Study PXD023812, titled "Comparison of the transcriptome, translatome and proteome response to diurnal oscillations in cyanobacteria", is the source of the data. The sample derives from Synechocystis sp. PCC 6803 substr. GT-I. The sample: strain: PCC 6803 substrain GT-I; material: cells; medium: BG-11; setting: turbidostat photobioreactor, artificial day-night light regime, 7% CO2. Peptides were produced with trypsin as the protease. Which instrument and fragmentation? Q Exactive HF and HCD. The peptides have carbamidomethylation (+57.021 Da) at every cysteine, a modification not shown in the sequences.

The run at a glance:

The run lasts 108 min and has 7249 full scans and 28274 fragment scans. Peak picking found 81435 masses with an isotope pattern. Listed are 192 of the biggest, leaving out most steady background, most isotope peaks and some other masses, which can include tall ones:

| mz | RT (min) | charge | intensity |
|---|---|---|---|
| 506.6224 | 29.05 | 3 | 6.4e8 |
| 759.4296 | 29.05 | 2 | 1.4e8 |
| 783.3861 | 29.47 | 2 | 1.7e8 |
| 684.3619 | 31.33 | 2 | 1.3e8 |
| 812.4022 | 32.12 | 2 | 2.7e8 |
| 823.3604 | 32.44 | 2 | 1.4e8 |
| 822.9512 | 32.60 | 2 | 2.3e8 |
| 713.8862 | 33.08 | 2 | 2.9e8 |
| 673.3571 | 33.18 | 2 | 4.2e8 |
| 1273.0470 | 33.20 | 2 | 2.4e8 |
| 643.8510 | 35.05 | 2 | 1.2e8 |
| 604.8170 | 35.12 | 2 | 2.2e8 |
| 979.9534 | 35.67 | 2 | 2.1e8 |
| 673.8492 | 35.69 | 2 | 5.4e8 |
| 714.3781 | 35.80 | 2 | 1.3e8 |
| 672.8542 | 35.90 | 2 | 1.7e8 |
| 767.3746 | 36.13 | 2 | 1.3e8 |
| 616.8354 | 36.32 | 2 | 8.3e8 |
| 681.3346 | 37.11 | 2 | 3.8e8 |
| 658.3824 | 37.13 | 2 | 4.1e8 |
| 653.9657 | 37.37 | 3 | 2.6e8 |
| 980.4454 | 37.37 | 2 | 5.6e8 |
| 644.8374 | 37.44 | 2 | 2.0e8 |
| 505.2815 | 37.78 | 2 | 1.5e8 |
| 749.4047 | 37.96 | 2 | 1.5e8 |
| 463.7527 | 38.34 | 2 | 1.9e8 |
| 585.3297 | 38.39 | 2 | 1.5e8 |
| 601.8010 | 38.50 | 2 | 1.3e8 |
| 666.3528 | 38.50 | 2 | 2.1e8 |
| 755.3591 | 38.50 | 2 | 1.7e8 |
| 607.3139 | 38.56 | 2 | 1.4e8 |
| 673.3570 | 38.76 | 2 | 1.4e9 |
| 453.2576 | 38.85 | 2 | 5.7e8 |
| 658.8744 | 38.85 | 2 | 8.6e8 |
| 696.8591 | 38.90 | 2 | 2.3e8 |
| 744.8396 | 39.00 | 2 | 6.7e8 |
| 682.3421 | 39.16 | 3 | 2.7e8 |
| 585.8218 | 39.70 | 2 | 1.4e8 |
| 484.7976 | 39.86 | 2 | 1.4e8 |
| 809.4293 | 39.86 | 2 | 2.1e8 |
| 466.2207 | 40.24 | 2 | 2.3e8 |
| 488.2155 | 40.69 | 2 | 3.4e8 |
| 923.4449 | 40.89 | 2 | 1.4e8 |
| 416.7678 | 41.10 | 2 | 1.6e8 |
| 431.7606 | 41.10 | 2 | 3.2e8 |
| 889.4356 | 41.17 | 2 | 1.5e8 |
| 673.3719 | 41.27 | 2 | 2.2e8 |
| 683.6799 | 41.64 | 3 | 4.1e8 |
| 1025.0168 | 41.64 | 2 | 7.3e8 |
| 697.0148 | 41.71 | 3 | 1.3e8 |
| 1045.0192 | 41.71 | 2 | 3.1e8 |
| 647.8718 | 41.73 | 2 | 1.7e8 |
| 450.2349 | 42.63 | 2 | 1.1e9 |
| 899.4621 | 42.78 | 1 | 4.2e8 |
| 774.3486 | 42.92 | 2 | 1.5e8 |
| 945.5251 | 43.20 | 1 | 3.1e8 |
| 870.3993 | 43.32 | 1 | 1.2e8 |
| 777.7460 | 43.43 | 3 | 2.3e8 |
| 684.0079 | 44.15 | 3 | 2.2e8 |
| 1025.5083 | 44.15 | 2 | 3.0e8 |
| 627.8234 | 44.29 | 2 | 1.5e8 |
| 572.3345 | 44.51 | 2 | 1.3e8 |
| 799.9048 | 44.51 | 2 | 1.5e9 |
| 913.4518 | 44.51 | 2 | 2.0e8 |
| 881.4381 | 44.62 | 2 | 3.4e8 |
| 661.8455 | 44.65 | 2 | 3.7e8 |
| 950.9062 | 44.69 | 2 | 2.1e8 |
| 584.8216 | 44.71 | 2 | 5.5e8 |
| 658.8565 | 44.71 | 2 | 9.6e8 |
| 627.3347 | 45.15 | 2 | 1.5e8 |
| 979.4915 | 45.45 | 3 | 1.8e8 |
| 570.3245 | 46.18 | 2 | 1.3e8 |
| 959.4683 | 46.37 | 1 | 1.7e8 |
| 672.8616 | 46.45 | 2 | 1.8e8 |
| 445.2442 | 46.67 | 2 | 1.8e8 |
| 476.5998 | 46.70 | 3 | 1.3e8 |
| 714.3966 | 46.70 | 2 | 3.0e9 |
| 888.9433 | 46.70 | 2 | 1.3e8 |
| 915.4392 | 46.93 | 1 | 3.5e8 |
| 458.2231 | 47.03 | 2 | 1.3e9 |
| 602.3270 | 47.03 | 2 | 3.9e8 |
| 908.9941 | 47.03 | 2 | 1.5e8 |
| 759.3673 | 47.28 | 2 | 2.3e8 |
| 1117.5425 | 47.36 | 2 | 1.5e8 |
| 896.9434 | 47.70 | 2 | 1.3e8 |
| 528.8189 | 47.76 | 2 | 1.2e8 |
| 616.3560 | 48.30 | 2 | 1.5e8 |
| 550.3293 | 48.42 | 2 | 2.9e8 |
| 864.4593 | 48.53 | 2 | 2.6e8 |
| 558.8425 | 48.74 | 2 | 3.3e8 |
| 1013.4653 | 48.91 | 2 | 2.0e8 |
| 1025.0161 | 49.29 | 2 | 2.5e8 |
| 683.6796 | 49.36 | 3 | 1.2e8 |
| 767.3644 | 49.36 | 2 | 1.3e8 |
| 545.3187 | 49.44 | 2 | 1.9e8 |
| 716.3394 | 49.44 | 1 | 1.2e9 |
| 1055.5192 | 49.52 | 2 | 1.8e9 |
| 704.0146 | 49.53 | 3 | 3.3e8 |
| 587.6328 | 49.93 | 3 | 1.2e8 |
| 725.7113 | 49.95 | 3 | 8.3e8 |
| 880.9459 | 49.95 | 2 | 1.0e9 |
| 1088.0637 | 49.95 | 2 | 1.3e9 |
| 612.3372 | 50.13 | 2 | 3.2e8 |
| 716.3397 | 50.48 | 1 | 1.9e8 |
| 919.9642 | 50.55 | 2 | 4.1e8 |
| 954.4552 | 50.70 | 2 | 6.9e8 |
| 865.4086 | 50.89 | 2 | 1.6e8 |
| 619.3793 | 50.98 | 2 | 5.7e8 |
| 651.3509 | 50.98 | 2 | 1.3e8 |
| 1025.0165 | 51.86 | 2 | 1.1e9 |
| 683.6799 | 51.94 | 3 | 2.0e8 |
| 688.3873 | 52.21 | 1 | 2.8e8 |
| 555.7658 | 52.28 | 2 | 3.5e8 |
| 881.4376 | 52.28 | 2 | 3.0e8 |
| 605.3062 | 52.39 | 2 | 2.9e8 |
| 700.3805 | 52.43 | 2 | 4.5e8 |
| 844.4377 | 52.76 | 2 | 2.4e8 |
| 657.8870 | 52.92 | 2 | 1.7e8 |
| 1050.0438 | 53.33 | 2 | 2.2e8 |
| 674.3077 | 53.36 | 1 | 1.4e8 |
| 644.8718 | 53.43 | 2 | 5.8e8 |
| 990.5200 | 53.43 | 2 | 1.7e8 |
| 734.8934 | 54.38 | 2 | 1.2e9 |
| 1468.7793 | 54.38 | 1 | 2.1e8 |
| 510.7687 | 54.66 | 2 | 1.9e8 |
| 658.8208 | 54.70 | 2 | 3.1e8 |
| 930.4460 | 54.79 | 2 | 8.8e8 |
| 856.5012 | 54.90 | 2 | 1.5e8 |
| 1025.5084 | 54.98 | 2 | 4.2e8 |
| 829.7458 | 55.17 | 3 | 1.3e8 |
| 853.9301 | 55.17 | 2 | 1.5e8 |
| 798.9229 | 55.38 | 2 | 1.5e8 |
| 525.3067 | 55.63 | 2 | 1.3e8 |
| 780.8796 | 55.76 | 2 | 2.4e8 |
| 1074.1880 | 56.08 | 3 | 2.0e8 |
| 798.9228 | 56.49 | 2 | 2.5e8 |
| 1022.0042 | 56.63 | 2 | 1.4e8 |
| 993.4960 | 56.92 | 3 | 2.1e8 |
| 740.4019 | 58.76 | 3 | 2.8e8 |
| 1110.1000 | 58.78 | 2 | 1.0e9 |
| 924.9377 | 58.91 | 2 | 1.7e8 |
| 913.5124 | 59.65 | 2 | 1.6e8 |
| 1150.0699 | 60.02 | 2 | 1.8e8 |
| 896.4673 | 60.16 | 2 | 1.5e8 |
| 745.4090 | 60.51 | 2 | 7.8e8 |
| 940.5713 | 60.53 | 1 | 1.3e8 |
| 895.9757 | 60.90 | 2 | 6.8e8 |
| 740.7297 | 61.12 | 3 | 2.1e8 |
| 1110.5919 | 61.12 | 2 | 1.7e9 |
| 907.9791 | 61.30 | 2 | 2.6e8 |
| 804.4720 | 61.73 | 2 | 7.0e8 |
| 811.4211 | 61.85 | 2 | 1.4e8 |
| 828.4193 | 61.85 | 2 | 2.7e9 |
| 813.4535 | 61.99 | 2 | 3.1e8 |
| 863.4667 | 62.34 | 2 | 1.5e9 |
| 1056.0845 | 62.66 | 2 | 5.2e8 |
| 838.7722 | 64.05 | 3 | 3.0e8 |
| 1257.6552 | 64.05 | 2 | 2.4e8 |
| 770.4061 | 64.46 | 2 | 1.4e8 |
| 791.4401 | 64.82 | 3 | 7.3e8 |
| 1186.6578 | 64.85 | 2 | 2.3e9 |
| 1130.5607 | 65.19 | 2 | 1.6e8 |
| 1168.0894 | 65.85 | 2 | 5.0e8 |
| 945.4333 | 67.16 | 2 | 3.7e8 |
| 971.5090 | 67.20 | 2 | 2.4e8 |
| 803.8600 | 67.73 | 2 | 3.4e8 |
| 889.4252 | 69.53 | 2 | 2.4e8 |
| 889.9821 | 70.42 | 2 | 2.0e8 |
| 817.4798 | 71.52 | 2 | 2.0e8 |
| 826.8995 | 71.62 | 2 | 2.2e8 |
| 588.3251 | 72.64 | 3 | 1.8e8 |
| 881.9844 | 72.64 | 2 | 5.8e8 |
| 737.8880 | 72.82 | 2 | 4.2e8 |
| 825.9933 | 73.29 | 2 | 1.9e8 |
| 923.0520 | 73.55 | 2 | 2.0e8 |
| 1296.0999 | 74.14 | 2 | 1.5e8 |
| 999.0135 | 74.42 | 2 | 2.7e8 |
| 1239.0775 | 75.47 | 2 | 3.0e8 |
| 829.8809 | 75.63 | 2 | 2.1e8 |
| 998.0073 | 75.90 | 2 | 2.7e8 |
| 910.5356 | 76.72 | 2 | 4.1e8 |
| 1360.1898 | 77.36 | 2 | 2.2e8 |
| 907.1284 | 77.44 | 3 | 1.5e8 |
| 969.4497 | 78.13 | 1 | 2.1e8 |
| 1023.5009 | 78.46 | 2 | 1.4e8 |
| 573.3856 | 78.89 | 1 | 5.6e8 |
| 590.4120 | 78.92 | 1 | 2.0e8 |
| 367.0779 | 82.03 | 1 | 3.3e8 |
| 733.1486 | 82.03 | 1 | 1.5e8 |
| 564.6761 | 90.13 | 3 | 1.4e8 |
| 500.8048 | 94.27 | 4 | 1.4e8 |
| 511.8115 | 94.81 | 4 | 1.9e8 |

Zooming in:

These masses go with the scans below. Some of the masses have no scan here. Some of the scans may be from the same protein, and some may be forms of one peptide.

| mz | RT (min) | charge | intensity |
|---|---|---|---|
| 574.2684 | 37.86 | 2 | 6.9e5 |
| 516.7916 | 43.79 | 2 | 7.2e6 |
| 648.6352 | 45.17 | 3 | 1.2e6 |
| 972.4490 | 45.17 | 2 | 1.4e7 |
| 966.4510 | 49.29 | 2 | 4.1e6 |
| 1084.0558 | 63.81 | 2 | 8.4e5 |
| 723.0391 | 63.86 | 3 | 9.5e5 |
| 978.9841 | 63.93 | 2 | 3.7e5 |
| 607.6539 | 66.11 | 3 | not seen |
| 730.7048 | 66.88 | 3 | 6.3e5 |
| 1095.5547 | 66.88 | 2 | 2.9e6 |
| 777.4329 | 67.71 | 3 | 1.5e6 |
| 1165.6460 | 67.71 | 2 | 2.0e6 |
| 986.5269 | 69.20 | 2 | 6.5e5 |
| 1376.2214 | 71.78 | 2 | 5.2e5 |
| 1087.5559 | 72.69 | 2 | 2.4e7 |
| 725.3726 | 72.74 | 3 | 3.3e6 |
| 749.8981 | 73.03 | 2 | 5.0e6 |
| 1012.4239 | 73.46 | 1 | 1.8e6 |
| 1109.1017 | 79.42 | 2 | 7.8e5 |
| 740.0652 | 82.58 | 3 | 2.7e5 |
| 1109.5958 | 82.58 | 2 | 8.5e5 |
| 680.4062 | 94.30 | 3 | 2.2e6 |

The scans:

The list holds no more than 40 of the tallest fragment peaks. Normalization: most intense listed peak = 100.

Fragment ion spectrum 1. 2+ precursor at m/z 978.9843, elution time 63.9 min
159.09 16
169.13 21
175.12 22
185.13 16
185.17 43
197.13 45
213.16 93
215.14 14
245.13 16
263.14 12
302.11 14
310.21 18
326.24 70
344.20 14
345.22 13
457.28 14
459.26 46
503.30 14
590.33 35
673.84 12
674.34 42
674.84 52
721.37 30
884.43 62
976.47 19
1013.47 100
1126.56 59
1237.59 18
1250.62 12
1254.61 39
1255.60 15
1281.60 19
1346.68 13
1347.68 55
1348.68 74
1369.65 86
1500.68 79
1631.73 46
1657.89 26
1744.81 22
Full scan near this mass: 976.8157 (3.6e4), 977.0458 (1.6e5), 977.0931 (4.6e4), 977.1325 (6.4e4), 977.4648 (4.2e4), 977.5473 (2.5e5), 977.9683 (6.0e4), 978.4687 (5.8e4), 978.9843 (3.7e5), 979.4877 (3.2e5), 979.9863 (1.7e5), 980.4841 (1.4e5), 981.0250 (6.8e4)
Assignments: 175.12 is y1, 345.22 is y3, 503.30 is y5, 590.33 is y6, 721.37 is y7, 884.43 is y8, 1013.47 is y9, 1126.56 is y10, 1254.61 is y11, 1369.65 is y12, 1500.68 is y13, 1631.73 is y14, 1744.81 is y15, 213.16 is b2, 326.24 is b3, 457.28 is b4, 1237.59 is y11-NH3, 185.17 is a2, 245.13 is int LM, 344.20 is int VLM
Ranked matches:
1. LVLMMDQLEYMSSAGLR (0.99)
From: Anti-sigma factor antagonist (slr1859, P73609)

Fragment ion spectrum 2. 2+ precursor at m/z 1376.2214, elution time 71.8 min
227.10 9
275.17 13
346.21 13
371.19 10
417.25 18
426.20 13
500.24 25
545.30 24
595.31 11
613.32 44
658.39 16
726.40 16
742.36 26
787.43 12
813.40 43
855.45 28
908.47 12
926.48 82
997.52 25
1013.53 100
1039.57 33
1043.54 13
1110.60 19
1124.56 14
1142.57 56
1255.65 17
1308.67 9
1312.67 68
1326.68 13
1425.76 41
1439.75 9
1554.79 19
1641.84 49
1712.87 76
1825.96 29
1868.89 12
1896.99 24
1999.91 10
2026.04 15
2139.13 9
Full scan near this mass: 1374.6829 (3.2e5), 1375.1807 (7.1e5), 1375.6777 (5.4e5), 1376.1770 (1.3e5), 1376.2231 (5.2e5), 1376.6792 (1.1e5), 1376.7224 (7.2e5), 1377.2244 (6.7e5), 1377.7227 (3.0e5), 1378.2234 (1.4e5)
Assignments: 275.17 is y2, 346.21 is y3, 417.25 is y4, 545.30 is y5, 658.39 is y6, 787.43 is y7, 1013.53 is y9, 1142.57 is y10, 1255.65 is y11, 1312.67 is y12, 1425.76 is y13, 1554.79 is y14, 1641.84 is y15, 1712.87 is y16, 1825.96 is y17, 1896.99 is y18, 2026.04 is y19, 2139.13 is y20, 613.32 is b6, 726.40 is b7, 855.45 is b8, 926.48 is b9, 1039.57 is b10, 1110.60 is b11, 1326.68 is b13, 1439.75 is b14, 1124.56 is y10-H2O, 595.31 is b6-H2O, 908.47 is b9-H2O, 1308.67 is b13-H2O, 227.10 is int EP, 371.19 is int EIQ, 500.24 is int EEIQ
Ranked matches:
1. IPTTAELEAIASELGIEPEEIQAAQK (0.99)
From: Slr1809 protein (slr1809, P73692)

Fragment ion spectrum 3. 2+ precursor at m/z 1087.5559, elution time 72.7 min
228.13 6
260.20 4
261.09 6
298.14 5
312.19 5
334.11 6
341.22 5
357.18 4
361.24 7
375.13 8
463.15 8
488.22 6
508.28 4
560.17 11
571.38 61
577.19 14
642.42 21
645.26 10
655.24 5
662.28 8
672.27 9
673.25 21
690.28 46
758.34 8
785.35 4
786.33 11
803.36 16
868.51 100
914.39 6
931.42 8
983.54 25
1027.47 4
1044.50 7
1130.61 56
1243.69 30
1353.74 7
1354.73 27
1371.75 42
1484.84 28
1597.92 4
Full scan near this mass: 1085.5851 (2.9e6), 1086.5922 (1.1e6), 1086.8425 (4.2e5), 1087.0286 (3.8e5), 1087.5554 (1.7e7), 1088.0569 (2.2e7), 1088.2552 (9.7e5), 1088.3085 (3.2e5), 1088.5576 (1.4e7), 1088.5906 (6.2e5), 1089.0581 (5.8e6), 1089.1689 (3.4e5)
Assignments: 260.20 is y2, 361.24 is y3, 571.38 is y5, 642.42 is y6, 868.51 is y8, 983.54 is y9, 1130.61 is y10, 1243.69 is y11, 1371.75 is y12, 1484.84 is y13, 1597.92 is y14, 334.11 is b3, 463.15 is b4, 577.19 is b5, 690.28 is b6, 803.36 is b7, 931.42 is b8, 1044.50 is b9, 1353.74 is y12-H2O, 1354.73 is y12-NH3, 560.17 is b5-NH3, 672.27 is b6-H2O, 673.25 is b6-NH3, 785.35 is b7-H2O, 786.33 is b7-NH3, 914.39 is b8-NH3, 1027.47 is b9-NH3, 662.28 is a6, 228.13 is int NL, 261.09 is int ME, 298.14 is int PEA, 312.19 is int PLT, 341.22 is int NLI, 357.18 is int ENL, 375.13 is int MEN, 488.22 is int MENL, 508.28 is int PEAPL
Ranked matches:
1. SDMENLIQIFDPEAPLTIK (0.99)
From: Trigger factor (tig, Q55511)

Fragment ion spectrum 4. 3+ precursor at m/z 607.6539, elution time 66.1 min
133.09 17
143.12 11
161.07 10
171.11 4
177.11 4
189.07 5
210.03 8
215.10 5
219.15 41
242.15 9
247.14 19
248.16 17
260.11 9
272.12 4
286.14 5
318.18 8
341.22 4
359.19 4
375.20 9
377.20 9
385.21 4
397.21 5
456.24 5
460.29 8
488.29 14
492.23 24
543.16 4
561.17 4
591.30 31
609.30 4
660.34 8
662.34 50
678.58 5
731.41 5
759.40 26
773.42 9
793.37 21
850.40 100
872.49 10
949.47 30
Assignments: 248.16 is y2, 377.20 is y3, 492.23 is y4, 591.30 is y5, 662.34 is y6, 793.37 is y7, 850.40 is y8, 949.47 is y9, 247.14 is b2, 318.18 is b3, 375.20 is b4, 488.29 is b5, 759.40 is b8, 872.49 is b9, 359.19 is y3-H2O, 219.15 is a2, 460.29 is a5, 731.41 is a8, 143.12 is int VA-CO, 161.07 is int GM-CO, 171.11 is int VA, 189.07 is int GM, 215.10 is int VD, 242.15 is int AGI, 260.11 is int GMA, 272.12 is int VDG, 286.14 is int DGI, 341.22 is int VAGI, 385.21 is int GIVD
Ranked matches:
1. FVAGIVDGIVGMAVDETK (0.99)
From: Trigger factor (tig, Q55511)

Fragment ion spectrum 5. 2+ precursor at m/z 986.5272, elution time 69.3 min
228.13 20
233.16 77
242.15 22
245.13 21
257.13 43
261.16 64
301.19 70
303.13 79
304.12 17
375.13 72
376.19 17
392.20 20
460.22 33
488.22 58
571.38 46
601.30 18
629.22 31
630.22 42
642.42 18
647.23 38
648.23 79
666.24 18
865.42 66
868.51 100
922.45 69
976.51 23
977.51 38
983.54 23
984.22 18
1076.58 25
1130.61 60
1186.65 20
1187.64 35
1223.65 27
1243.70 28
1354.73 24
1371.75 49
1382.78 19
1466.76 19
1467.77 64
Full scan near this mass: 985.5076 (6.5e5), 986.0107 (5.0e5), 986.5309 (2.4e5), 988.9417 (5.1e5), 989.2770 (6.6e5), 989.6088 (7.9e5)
Compared with scan 3, this peptide measures about 202.06 Da lighter. Shared peaks include scan 3's y5, y6, y8, y9, y10, y11 and y12. Moved by the same mass: that scan's b5 to 375.13 (b3 here), b6 to 488.22 (b4 here), b7 to 601.30 (b5 here).
Assignments: 571.38 is y5, 642.42 is y6, 868.51 is y8, 983.54 is y9, 1130.61 is y10, 1243.70 is y11, 1371.75 is y12, 375.13 is b3, 488.22 is b4, 601.30 is b5, 1354.73 is y12-NH3, 460.22 is a4, 977.51 is p-H2O²⁺, 376.19 is int IFD
Ranked matches:
1. MENLIQIFDPEAPLTIK (0.99)
From: Trigger factor (tig, Q55511)

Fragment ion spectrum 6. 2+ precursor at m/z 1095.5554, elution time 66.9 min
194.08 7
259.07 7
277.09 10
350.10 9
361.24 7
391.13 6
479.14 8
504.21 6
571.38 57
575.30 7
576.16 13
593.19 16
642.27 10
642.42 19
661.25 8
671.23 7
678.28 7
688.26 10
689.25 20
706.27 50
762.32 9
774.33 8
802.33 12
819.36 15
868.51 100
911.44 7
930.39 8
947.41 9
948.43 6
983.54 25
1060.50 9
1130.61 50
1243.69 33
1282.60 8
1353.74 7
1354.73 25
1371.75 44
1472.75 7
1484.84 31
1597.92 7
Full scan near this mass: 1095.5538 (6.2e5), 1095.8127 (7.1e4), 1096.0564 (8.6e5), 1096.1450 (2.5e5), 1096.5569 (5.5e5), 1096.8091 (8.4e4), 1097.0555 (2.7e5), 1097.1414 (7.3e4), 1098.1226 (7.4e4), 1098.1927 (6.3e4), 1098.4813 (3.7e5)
Against scan 3, the neutral mass is about 16.00 Da heavier. Recurring here: scan 3's y6, y8, y9, y10, y11, y12, y13 and y14. Moved by the same mass: scan 3's b3 to 350.10, b4 to 479.14, b5 to 593.19, b6 to 706.27, b7 to 819.36.
Assignments: 361.24 is y3, 571.38 is y5, 642.42 is y6, 868.51 is y8, 983.54 is y9, 1130.61 is y10, 1243.69 is y11, 1371.75 is y12, 1484.84 is y13, 1597.92 is y14, 350.10 is b3, 479.14 is b4, 593.19 is b5, 706.27 is b6, 819.36 is b7, 947.41 is b8, 1060.50 is b9, 1353.74 is y12-H2O, 1354.73 is y12-NH3, 576.16 is b5-NH3, 642.27 is b6-CH4SO, 688.26 is b6-H2O, 689.25 is b6-NH3, 802.33 is b7-NH3, 930.39 is b8-NH3, 678.28 is a6, 259.07 is int M(+15.99)E-H2O, 277.09 is int M(+15.99)E, 391.13 is int M(+15.99)EN, 504.21 is int M(+15.99)ENL
Ranked matches:
1. SDM(+15.99)ENLIQIFDPEAPLTIK (0.99)
From: Trigger factor (tig, Q55511)

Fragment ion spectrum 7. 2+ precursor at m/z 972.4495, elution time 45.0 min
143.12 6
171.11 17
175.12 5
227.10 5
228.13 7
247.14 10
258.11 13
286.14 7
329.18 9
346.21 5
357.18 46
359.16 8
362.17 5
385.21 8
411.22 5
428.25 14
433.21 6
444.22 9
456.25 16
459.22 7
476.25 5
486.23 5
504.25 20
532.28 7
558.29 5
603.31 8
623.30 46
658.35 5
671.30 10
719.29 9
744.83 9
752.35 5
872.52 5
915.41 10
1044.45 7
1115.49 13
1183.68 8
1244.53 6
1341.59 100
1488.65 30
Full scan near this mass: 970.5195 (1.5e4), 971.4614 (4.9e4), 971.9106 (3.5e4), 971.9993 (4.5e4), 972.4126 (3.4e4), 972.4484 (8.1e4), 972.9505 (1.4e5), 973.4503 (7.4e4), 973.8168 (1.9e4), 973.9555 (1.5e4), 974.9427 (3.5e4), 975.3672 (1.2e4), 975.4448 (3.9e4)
Assignments: 623.30 is y5, 752.35 is y6, 915.41 is y7, 1044.45 is y8, 1115.49 is y9, 1244.53 is y10, 1341.59 is y11, 671.30 is y11²⁺, 1488.65 is y12, 744.83 is y12²⁺, 171.11 is b2, 357.18 is b4, 456.25 is b5, 603.31 is b6, 143.12 is a2, 329.18 is a4, 428.25 is a5, 227.10 is int PE, 247.14 is int VF, 258.11 is int AAD, 286.14 is int ADV, 362.17 is int DVF, 433.21 is int ADVF, 459.22 is int DVFP, 719.29 is int PEAEYE
Ranked matches:
1. VAADVFPEAEYEPESYK (0.99)
From: Trigger factor (tig, Q55511)

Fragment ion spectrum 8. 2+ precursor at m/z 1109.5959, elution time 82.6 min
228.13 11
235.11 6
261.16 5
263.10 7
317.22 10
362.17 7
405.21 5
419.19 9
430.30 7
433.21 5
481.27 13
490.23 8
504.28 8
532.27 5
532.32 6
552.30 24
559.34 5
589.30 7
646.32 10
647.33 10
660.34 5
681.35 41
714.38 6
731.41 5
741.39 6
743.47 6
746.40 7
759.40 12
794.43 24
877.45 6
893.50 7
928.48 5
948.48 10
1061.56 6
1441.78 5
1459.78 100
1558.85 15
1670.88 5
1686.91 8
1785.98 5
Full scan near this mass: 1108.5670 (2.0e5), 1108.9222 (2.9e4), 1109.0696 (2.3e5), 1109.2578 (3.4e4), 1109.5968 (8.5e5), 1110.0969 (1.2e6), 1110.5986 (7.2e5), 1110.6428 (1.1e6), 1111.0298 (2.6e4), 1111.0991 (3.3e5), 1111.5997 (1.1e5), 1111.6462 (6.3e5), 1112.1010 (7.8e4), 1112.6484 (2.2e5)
Assignments: 261.16 is y3, 532.32 is y6, 647.33 is y7, 746.40 is y8, 877.45 is y9, 948.48 is y10, 1061.56 is y11, 1459.78 is y15, 1558.85 is y16, 1686.91 is y17, 1785.98 is y18, 893.50 is y18²⁺, 433.21 is b4, 532.27 is b5, 660.34 is b6, 759.40 is b7, 1441.78 is y15-H2O, 741.39 is b7-H2O, 405.21 is a4, 504.28 is a5, 731.41 is a7, 228.13 is int VQ, 235.11 is int N(+0.98)F-CO, 263.10 is int N(+0.98)F, 362.17 is int N(+0.98)FV, 490.23 is int N(+0.98)FVQ
Ranked matches:
1. GIN(+0.98)FVQVPTSLLAMVDASIGGK (0.95)
From: 3-dehydroquinate synthase (aroB, P73997)

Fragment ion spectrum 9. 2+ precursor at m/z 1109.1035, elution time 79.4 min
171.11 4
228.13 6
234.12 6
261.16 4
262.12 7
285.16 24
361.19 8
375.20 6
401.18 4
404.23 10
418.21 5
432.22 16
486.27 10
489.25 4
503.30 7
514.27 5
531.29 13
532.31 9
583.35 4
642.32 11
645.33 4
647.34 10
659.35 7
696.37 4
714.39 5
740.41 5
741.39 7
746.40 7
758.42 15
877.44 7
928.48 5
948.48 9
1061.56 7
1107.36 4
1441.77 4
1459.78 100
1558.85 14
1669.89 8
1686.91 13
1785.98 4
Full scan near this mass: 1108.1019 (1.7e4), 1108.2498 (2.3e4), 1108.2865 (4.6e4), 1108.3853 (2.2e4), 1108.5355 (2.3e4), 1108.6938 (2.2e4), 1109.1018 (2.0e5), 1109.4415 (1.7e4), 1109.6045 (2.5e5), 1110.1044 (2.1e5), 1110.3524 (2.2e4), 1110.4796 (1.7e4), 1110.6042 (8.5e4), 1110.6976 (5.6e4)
Relative to scan 8, this peptide measures about 0.98 Da lighter. The peaks in common include that scan's y8, y9, y10, y11, y15, y16, y17 and y18. Moved by the same mass: scan 8's b4 to 432.22, b5 to 531.29, b6 to 659.35, b7 to 758.42.
Assignments: 261.16 is y3, 532.31 is y6, 647.34 is y7, 746.40 is y8, 877.44 is y9, 948.48 is y10, 1061.56 is y11, 1459.78 is y15, 1558.85 is y16, 1686.91 is y17, 1785.98 is y18, 171.11 is b2, 285.16 is b3, 432.22 is b4, 531.29 is b5, 659.35 is b6, 758.42 is b7, 1441.77 is y15-H2O, 1669.89 is y17-NH3, 514.27 is b5-NH3, 642.32 is b6-NH3, 740.41 is b7-H2O, 741.39 is b7-NH3, 404.23 is a4, 503.30 is a5, 228.13 is int IN, 234.12 is int NF-CO, 262.12 is int NF, 361.19 is int NFV, 375.20 is int INF, 489.25 is int NFVQ, 583.35 is int PTSLLA
Ranked matches:
1. GINFVQVPTSLLAMVDASIGGK (0.99)
From: 3-dehydroquinate synthase (aroB, P73997)

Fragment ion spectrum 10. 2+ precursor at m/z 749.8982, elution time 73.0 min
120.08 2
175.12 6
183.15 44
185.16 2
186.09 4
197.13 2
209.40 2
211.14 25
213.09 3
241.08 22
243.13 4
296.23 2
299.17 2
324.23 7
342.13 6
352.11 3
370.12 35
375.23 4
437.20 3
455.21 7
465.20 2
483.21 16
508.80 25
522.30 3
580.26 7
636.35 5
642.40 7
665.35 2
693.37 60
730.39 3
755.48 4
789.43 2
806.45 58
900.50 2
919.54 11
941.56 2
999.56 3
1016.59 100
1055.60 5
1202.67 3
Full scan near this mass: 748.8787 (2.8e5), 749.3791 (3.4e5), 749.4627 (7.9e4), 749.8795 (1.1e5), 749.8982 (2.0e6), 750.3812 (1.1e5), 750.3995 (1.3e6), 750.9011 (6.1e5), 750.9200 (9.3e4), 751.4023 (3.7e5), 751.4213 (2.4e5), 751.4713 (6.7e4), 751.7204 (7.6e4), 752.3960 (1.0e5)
Assignments: 175.12 is y1, 375.23 is y3, 522.30 is y4, 636.35 is y5, 693.37 is y6, 806.45 is y7, 919.54 is y8, 1016.59 is y9, 508.80 is y9²⁺, 241.08 is b2, 370.12 is b3, 483.21 is b4, 580.26 is b5, 789.43 is y7-NH3, 999.56 is y9-NH3, 352.11 is b3-H2O, 465.20 is b4-H2O, 213.09 is a2, 342.13 is a3, 455.21 is a4, 183.15 is int LP-CO, 211.14 is int LP, 243.13 is int EL, 324.23 is int LPI, 120.08 is imm. F
Ranked matches:
1. (-17.03)-QEELPIIGNFSLR (0.99)
From: Trigger factor (tig, Q55511)

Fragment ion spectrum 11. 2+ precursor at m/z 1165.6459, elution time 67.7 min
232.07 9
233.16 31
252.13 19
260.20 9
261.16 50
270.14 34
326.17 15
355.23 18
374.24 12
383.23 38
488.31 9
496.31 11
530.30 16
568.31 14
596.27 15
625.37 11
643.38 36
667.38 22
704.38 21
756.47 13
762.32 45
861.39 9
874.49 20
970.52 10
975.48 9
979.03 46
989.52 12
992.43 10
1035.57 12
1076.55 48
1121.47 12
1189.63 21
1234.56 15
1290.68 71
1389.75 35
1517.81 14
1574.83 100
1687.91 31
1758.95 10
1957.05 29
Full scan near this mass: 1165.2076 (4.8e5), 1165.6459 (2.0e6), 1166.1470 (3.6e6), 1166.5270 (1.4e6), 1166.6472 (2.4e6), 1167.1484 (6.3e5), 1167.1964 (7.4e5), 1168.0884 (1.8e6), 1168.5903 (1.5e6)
Assignments: 260.20 is y2, 488.31 is y4, 704.38 is y6, 874.49 is y8, 989.52 is y9, 1076.55 is y10, 1189.63 is y11, 1290.68 is y12, 1389.75 is y13, 1517.81 is y14, 1574.83 is y15, 1687.91 is y16, 1758.95 is y17, 1957.05 is y19, 979.03 is y19²⁺, 1035.57 is y20²⁺, 261.16 is b2, 374.24 is b3, 643.38 is b6, 756.47 is b7, 970.52 is y19-NH3²⁺, 625.37 is b6-H2O, 233.16 is a2, 252.13 is int PTA-H2O, 270.14 is int PTA, 383.23 is int LPTA, 568.31 is int PTAIGQ
Ranked matches:
1. FILPTAIGQVTISDAVTDEVIK (0.99)
From: 3-dehydroquinate synthase (aroB, P73997)

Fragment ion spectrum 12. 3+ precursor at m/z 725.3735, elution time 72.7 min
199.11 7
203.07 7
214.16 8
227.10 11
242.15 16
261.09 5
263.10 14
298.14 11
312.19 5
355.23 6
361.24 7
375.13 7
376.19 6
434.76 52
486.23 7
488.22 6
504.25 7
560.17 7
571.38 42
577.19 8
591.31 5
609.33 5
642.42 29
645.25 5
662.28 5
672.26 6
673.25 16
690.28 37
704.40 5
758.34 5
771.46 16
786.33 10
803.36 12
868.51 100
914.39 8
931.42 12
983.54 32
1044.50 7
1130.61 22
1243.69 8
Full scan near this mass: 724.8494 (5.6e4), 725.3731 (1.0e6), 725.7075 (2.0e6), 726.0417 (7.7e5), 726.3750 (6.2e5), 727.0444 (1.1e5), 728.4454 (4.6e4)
The same neutral mass as scan 3, in a different charge state and at about the same time. The peaks in common include that scan's b9, y3, y5, y6, y8, y9, y10 and y11.
Assignments: 361.24 is y3, 571.38 is y5, 642.42 is y6, 771.46 is y7, 868.51 is y8, 434.76 is y8²⁺, 983.54 is y9, 1130.61 is y10, 1243.69 is y11, 203.07 is b2, 577.19 is b5, 690.28 is b6, 803.36 is b7, 931.42 is b8, 1044.50 is b9, 560.17 is b5-NH3, 672.26 is b6-H2O, 673.25 is b6-NH3, 786.33 is b7-NH3, 914.39 is b8-NH3, 662.28 is a6, 199.11 is int PE-CO, 214.16 is int IQ-CO, 227.10 is int PE, 242.15 is int IQ, 261.09 is int ME, 263.10 is int FD, 298.14 is int PEA, 312.19 is int PLT, 355.23 is int LIQ, 375.13 is int MEN, 376.19 is int IFD, 488.22 is int MENL, 504.25 is int QIFD, 609.33 is int PEAPLT
Ranked matches:
1. SDMENLIQIFDPEAPLTIK (0.99)
From: Trigger factor (tig, Q55511)

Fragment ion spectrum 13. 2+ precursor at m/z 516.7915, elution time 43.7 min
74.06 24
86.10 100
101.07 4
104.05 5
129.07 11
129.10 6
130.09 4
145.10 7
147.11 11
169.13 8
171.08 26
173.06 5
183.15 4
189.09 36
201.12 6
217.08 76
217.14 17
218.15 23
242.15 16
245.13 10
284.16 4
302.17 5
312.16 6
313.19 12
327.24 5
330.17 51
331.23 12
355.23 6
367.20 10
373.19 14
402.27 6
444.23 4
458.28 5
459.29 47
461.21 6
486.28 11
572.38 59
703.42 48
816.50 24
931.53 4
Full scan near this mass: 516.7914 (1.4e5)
Assignments: 147.11 is y1, 218.15 is y2, 331.23 is y3, 402.27 is y4, 459.29 is y5, 572.38 is y6, 703.42 is y7, 816.50 is y8, 931.53 is y9, 217.08 is b2, 330.17 is b3, 461.21 is b4, 129.10 is y1-H2O, 130.09 is y1-NH3, 201.12 is y2-NH3, 312.16 is b3-H2O, 74.06 is a1, 189.09 is a2, 302.17 is a3, 101.07 is int GA-CO, 129.07 is int GA, 217.14 is int LM-CO, 242.15 is int IGA, 245.13 is int LM, 313.19 is int GAIA, 355.23 is int IGAI, 373.19 is int MIGA, 86.10 is imm. L/I, 104.05 is imm. M
Ranked matches:
1. TDLMIGAIAK (0.99)
From: Trigger factor (tig, Q55511)

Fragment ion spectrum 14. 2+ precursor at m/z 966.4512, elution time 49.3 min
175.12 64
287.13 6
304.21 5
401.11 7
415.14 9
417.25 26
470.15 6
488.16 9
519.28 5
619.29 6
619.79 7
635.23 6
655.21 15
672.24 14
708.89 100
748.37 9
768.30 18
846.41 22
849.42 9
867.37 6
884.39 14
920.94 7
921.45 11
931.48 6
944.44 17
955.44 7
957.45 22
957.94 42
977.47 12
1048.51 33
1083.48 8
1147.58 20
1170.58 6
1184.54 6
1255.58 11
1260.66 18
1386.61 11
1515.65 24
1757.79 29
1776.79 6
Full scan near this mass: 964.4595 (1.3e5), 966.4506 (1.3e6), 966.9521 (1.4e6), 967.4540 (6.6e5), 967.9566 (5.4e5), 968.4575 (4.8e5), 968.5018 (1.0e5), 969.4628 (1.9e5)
Assignments: 175.12 is y1, 417.25 is y3, 748.37 is y6, 849.42 is y7, 977.47 is y8, 1048.51 is y9, 1147.58 is y10, 1260.66 is y11, 708.89 is y12²⁺, 846.41 is y14²⁺, 401.11 is b3, 672.24 is b5, 884.39 is b7, 955.44 is b8, 1083.48 is b9, 1184.54 is b10, 1255.58 is b11, 1386.61 is b12, 1515.65 is b13, 1757.79 is b15, 287.13 is y2-NH3, 655.21 is b5-NH3, 768.30 is b6-NH3, 867.37 is b7-NH3, 619.29 is b11-H2O²⁺, 957.45 is p-H2O²⁺, 957.94 is p-NH3²⁺, 619.79 is b11-H2O²⁺+i
Ranked matches:
1. (-17.03)-QECDRLVAQTAMELER (0.99)
From: Trigger factor (tig, Q55511)

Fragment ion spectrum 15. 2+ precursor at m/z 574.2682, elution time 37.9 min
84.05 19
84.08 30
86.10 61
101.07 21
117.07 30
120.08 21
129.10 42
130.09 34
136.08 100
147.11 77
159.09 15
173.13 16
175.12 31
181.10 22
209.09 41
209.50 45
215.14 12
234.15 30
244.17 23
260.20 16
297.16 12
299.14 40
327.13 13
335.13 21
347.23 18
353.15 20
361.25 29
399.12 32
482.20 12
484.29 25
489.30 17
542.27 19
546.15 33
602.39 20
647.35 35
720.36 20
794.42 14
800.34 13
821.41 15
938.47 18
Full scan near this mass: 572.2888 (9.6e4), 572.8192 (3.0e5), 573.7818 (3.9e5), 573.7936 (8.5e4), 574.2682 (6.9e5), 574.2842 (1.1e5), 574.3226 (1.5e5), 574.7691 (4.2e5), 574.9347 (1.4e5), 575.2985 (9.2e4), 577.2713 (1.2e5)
Assignments: 147.11 is y1, 260.20 is y2, 361.25 is y3, 489.30 is y4, 602.39 is y5, 399.12 is b4, 546.15 is b5, 129.10 is y1-H2O, 130.09 is y1-NH3, 84.05 is a1, 542.27 is p-CH4SO²⁺, 84.08 is imm. K-NH3, 86.10 is imm. L/I, 101.07 is imm. Q
Ranked matches:
1. (-17.03)-QGDDM(+15.99)LQTLK (0.99)
From: Trigger factor (tig, Q55511)

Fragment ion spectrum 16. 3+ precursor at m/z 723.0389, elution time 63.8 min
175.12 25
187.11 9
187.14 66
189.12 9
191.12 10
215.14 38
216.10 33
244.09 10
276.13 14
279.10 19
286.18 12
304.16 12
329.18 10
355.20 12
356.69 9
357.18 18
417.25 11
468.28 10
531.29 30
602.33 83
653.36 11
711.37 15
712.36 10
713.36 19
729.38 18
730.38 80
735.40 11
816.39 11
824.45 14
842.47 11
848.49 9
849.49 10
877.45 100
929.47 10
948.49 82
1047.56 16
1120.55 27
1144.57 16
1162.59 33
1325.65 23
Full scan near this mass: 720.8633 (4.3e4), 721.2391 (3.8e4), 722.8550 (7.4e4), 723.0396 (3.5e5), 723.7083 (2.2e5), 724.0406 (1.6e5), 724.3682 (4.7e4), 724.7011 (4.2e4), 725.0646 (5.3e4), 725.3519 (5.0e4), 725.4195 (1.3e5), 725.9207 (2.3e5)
Assignments: 175.12 is y1, 304.16 is y2, 417.25 is y3, 531.29 is y4, 602.33 is y5, 730.38 is y6, 877.45 is y7, 948.49 is y8, 1047.56 is y9, 1162.59 is y10, 1325.65 is y11, 215.14 is b2, 286.18 is b3, 729.38 is b7, 1120.55 is b10, 713.36 is y6-NH3, 356.69 is y6-H2O²⁺, 1144.57 is y10-H2O, 355.20 is b4-H2O, 468.28 is b5-H2O, 711.37 is b7-H2O, 712.36 is b7-NH3, 824.45 is b8-H2O, 187.14 is a2, 216.10 is int NE-CO, 244.09 is int NE, 276.13 is int FQ, 279.10 is int YD, 357.18 is int INE
Ranked matches:
1. TLASINELYDVAFQANLER (0.99)
From: 3-dehydroquinate synthase (aroB, P73997)

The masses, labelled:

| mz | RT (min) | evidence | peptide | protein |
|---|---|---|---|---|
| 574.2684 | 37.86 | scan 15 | (-17.03)-QGDDM(+15.99)LQTLK | tig |
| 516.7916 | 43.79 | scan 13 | TDLMIGAIAK | tig |
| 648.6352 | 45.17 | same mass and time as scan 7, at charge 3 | VAADVFPEAEYEPESYK | tig |
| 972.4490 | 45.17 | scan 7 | VAADVFPEAEYEPESYK | tig |
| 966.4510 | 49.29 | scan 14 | (-17.03)-QECDRLVAQTAMELER | tig |
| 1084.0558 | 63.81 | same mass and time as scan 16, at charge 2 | TLASINELYDVAFQANLER | aroB |
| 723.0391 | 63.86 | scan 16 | TLASINELYDVAFQANLER | aroB |
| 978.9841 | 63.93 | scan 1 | LVLMMDQLEYMSSAGLR | Anti-sigma factor antagonist (P73609) |
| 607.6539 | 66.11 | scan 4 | FVAGIVDGIVGMAVDETK | tig |
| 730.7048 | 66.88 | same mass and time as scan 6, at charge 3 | SDM(+15.99)ENLIQIFDPEAPLTIK | tig |
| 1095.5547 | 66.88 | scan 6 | SDM(+15.99)ENLIQIFDPEAPLTIK | tig |
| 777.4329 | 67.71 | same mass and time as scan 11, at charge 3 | FILPTAIGQVTISDAVTDEVIK | aroB |
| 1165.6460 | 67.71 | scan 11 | FILPTAIGQVTISDAVTDEVIK | aroB |
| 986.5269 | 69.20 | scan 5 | MENLIQIFDPEAPLTIK | tig |
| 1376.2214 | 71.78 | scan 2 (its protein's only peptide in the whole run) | IPTTAELEAIASELGIEPEEIQAAQK | Slr1809 protein (P73692) (rests on one peptide) |
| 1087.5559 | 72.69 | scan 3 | SDMENLIQIFDPEAPLTIK | tig |
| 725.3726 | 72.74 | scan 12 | SDMENLIQIFDPEAPLTIK | tig |
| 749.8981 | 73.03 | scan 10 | (-17.03)-QEELPIIGNFSLR | tig |
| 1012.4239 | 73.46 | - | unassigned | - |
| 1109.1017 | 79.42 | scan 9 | GINFVQVPTSLLAMVDASIGGK | aroB |
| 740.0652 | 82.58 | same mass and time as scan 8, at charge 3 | GIN(+0.98)FVQVPTSLLAMVDASIGGK | aroB |
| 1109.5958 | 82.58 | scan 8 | GIN(+0.98)FVQVPTSLLAMVDASIGGK | aroB |
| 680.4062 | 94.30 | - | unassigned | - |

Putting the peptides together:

- Scans 3, 4, 5, 6, 7, 10, 12, 13, 14 and 15: 8 peptides of Trigger factor (tig, Q55511). These scans cover residues 82-130, 210-227, 324-339, 350-359 and 372-381 of its 471 residues.
- Scans 8, 9, 11 and 16: 3 peptides of 3-dehydroquinate synthase (aroB, P73997). These scans cover residues 79-97, 123-144 and 336-357 of its 361 residues.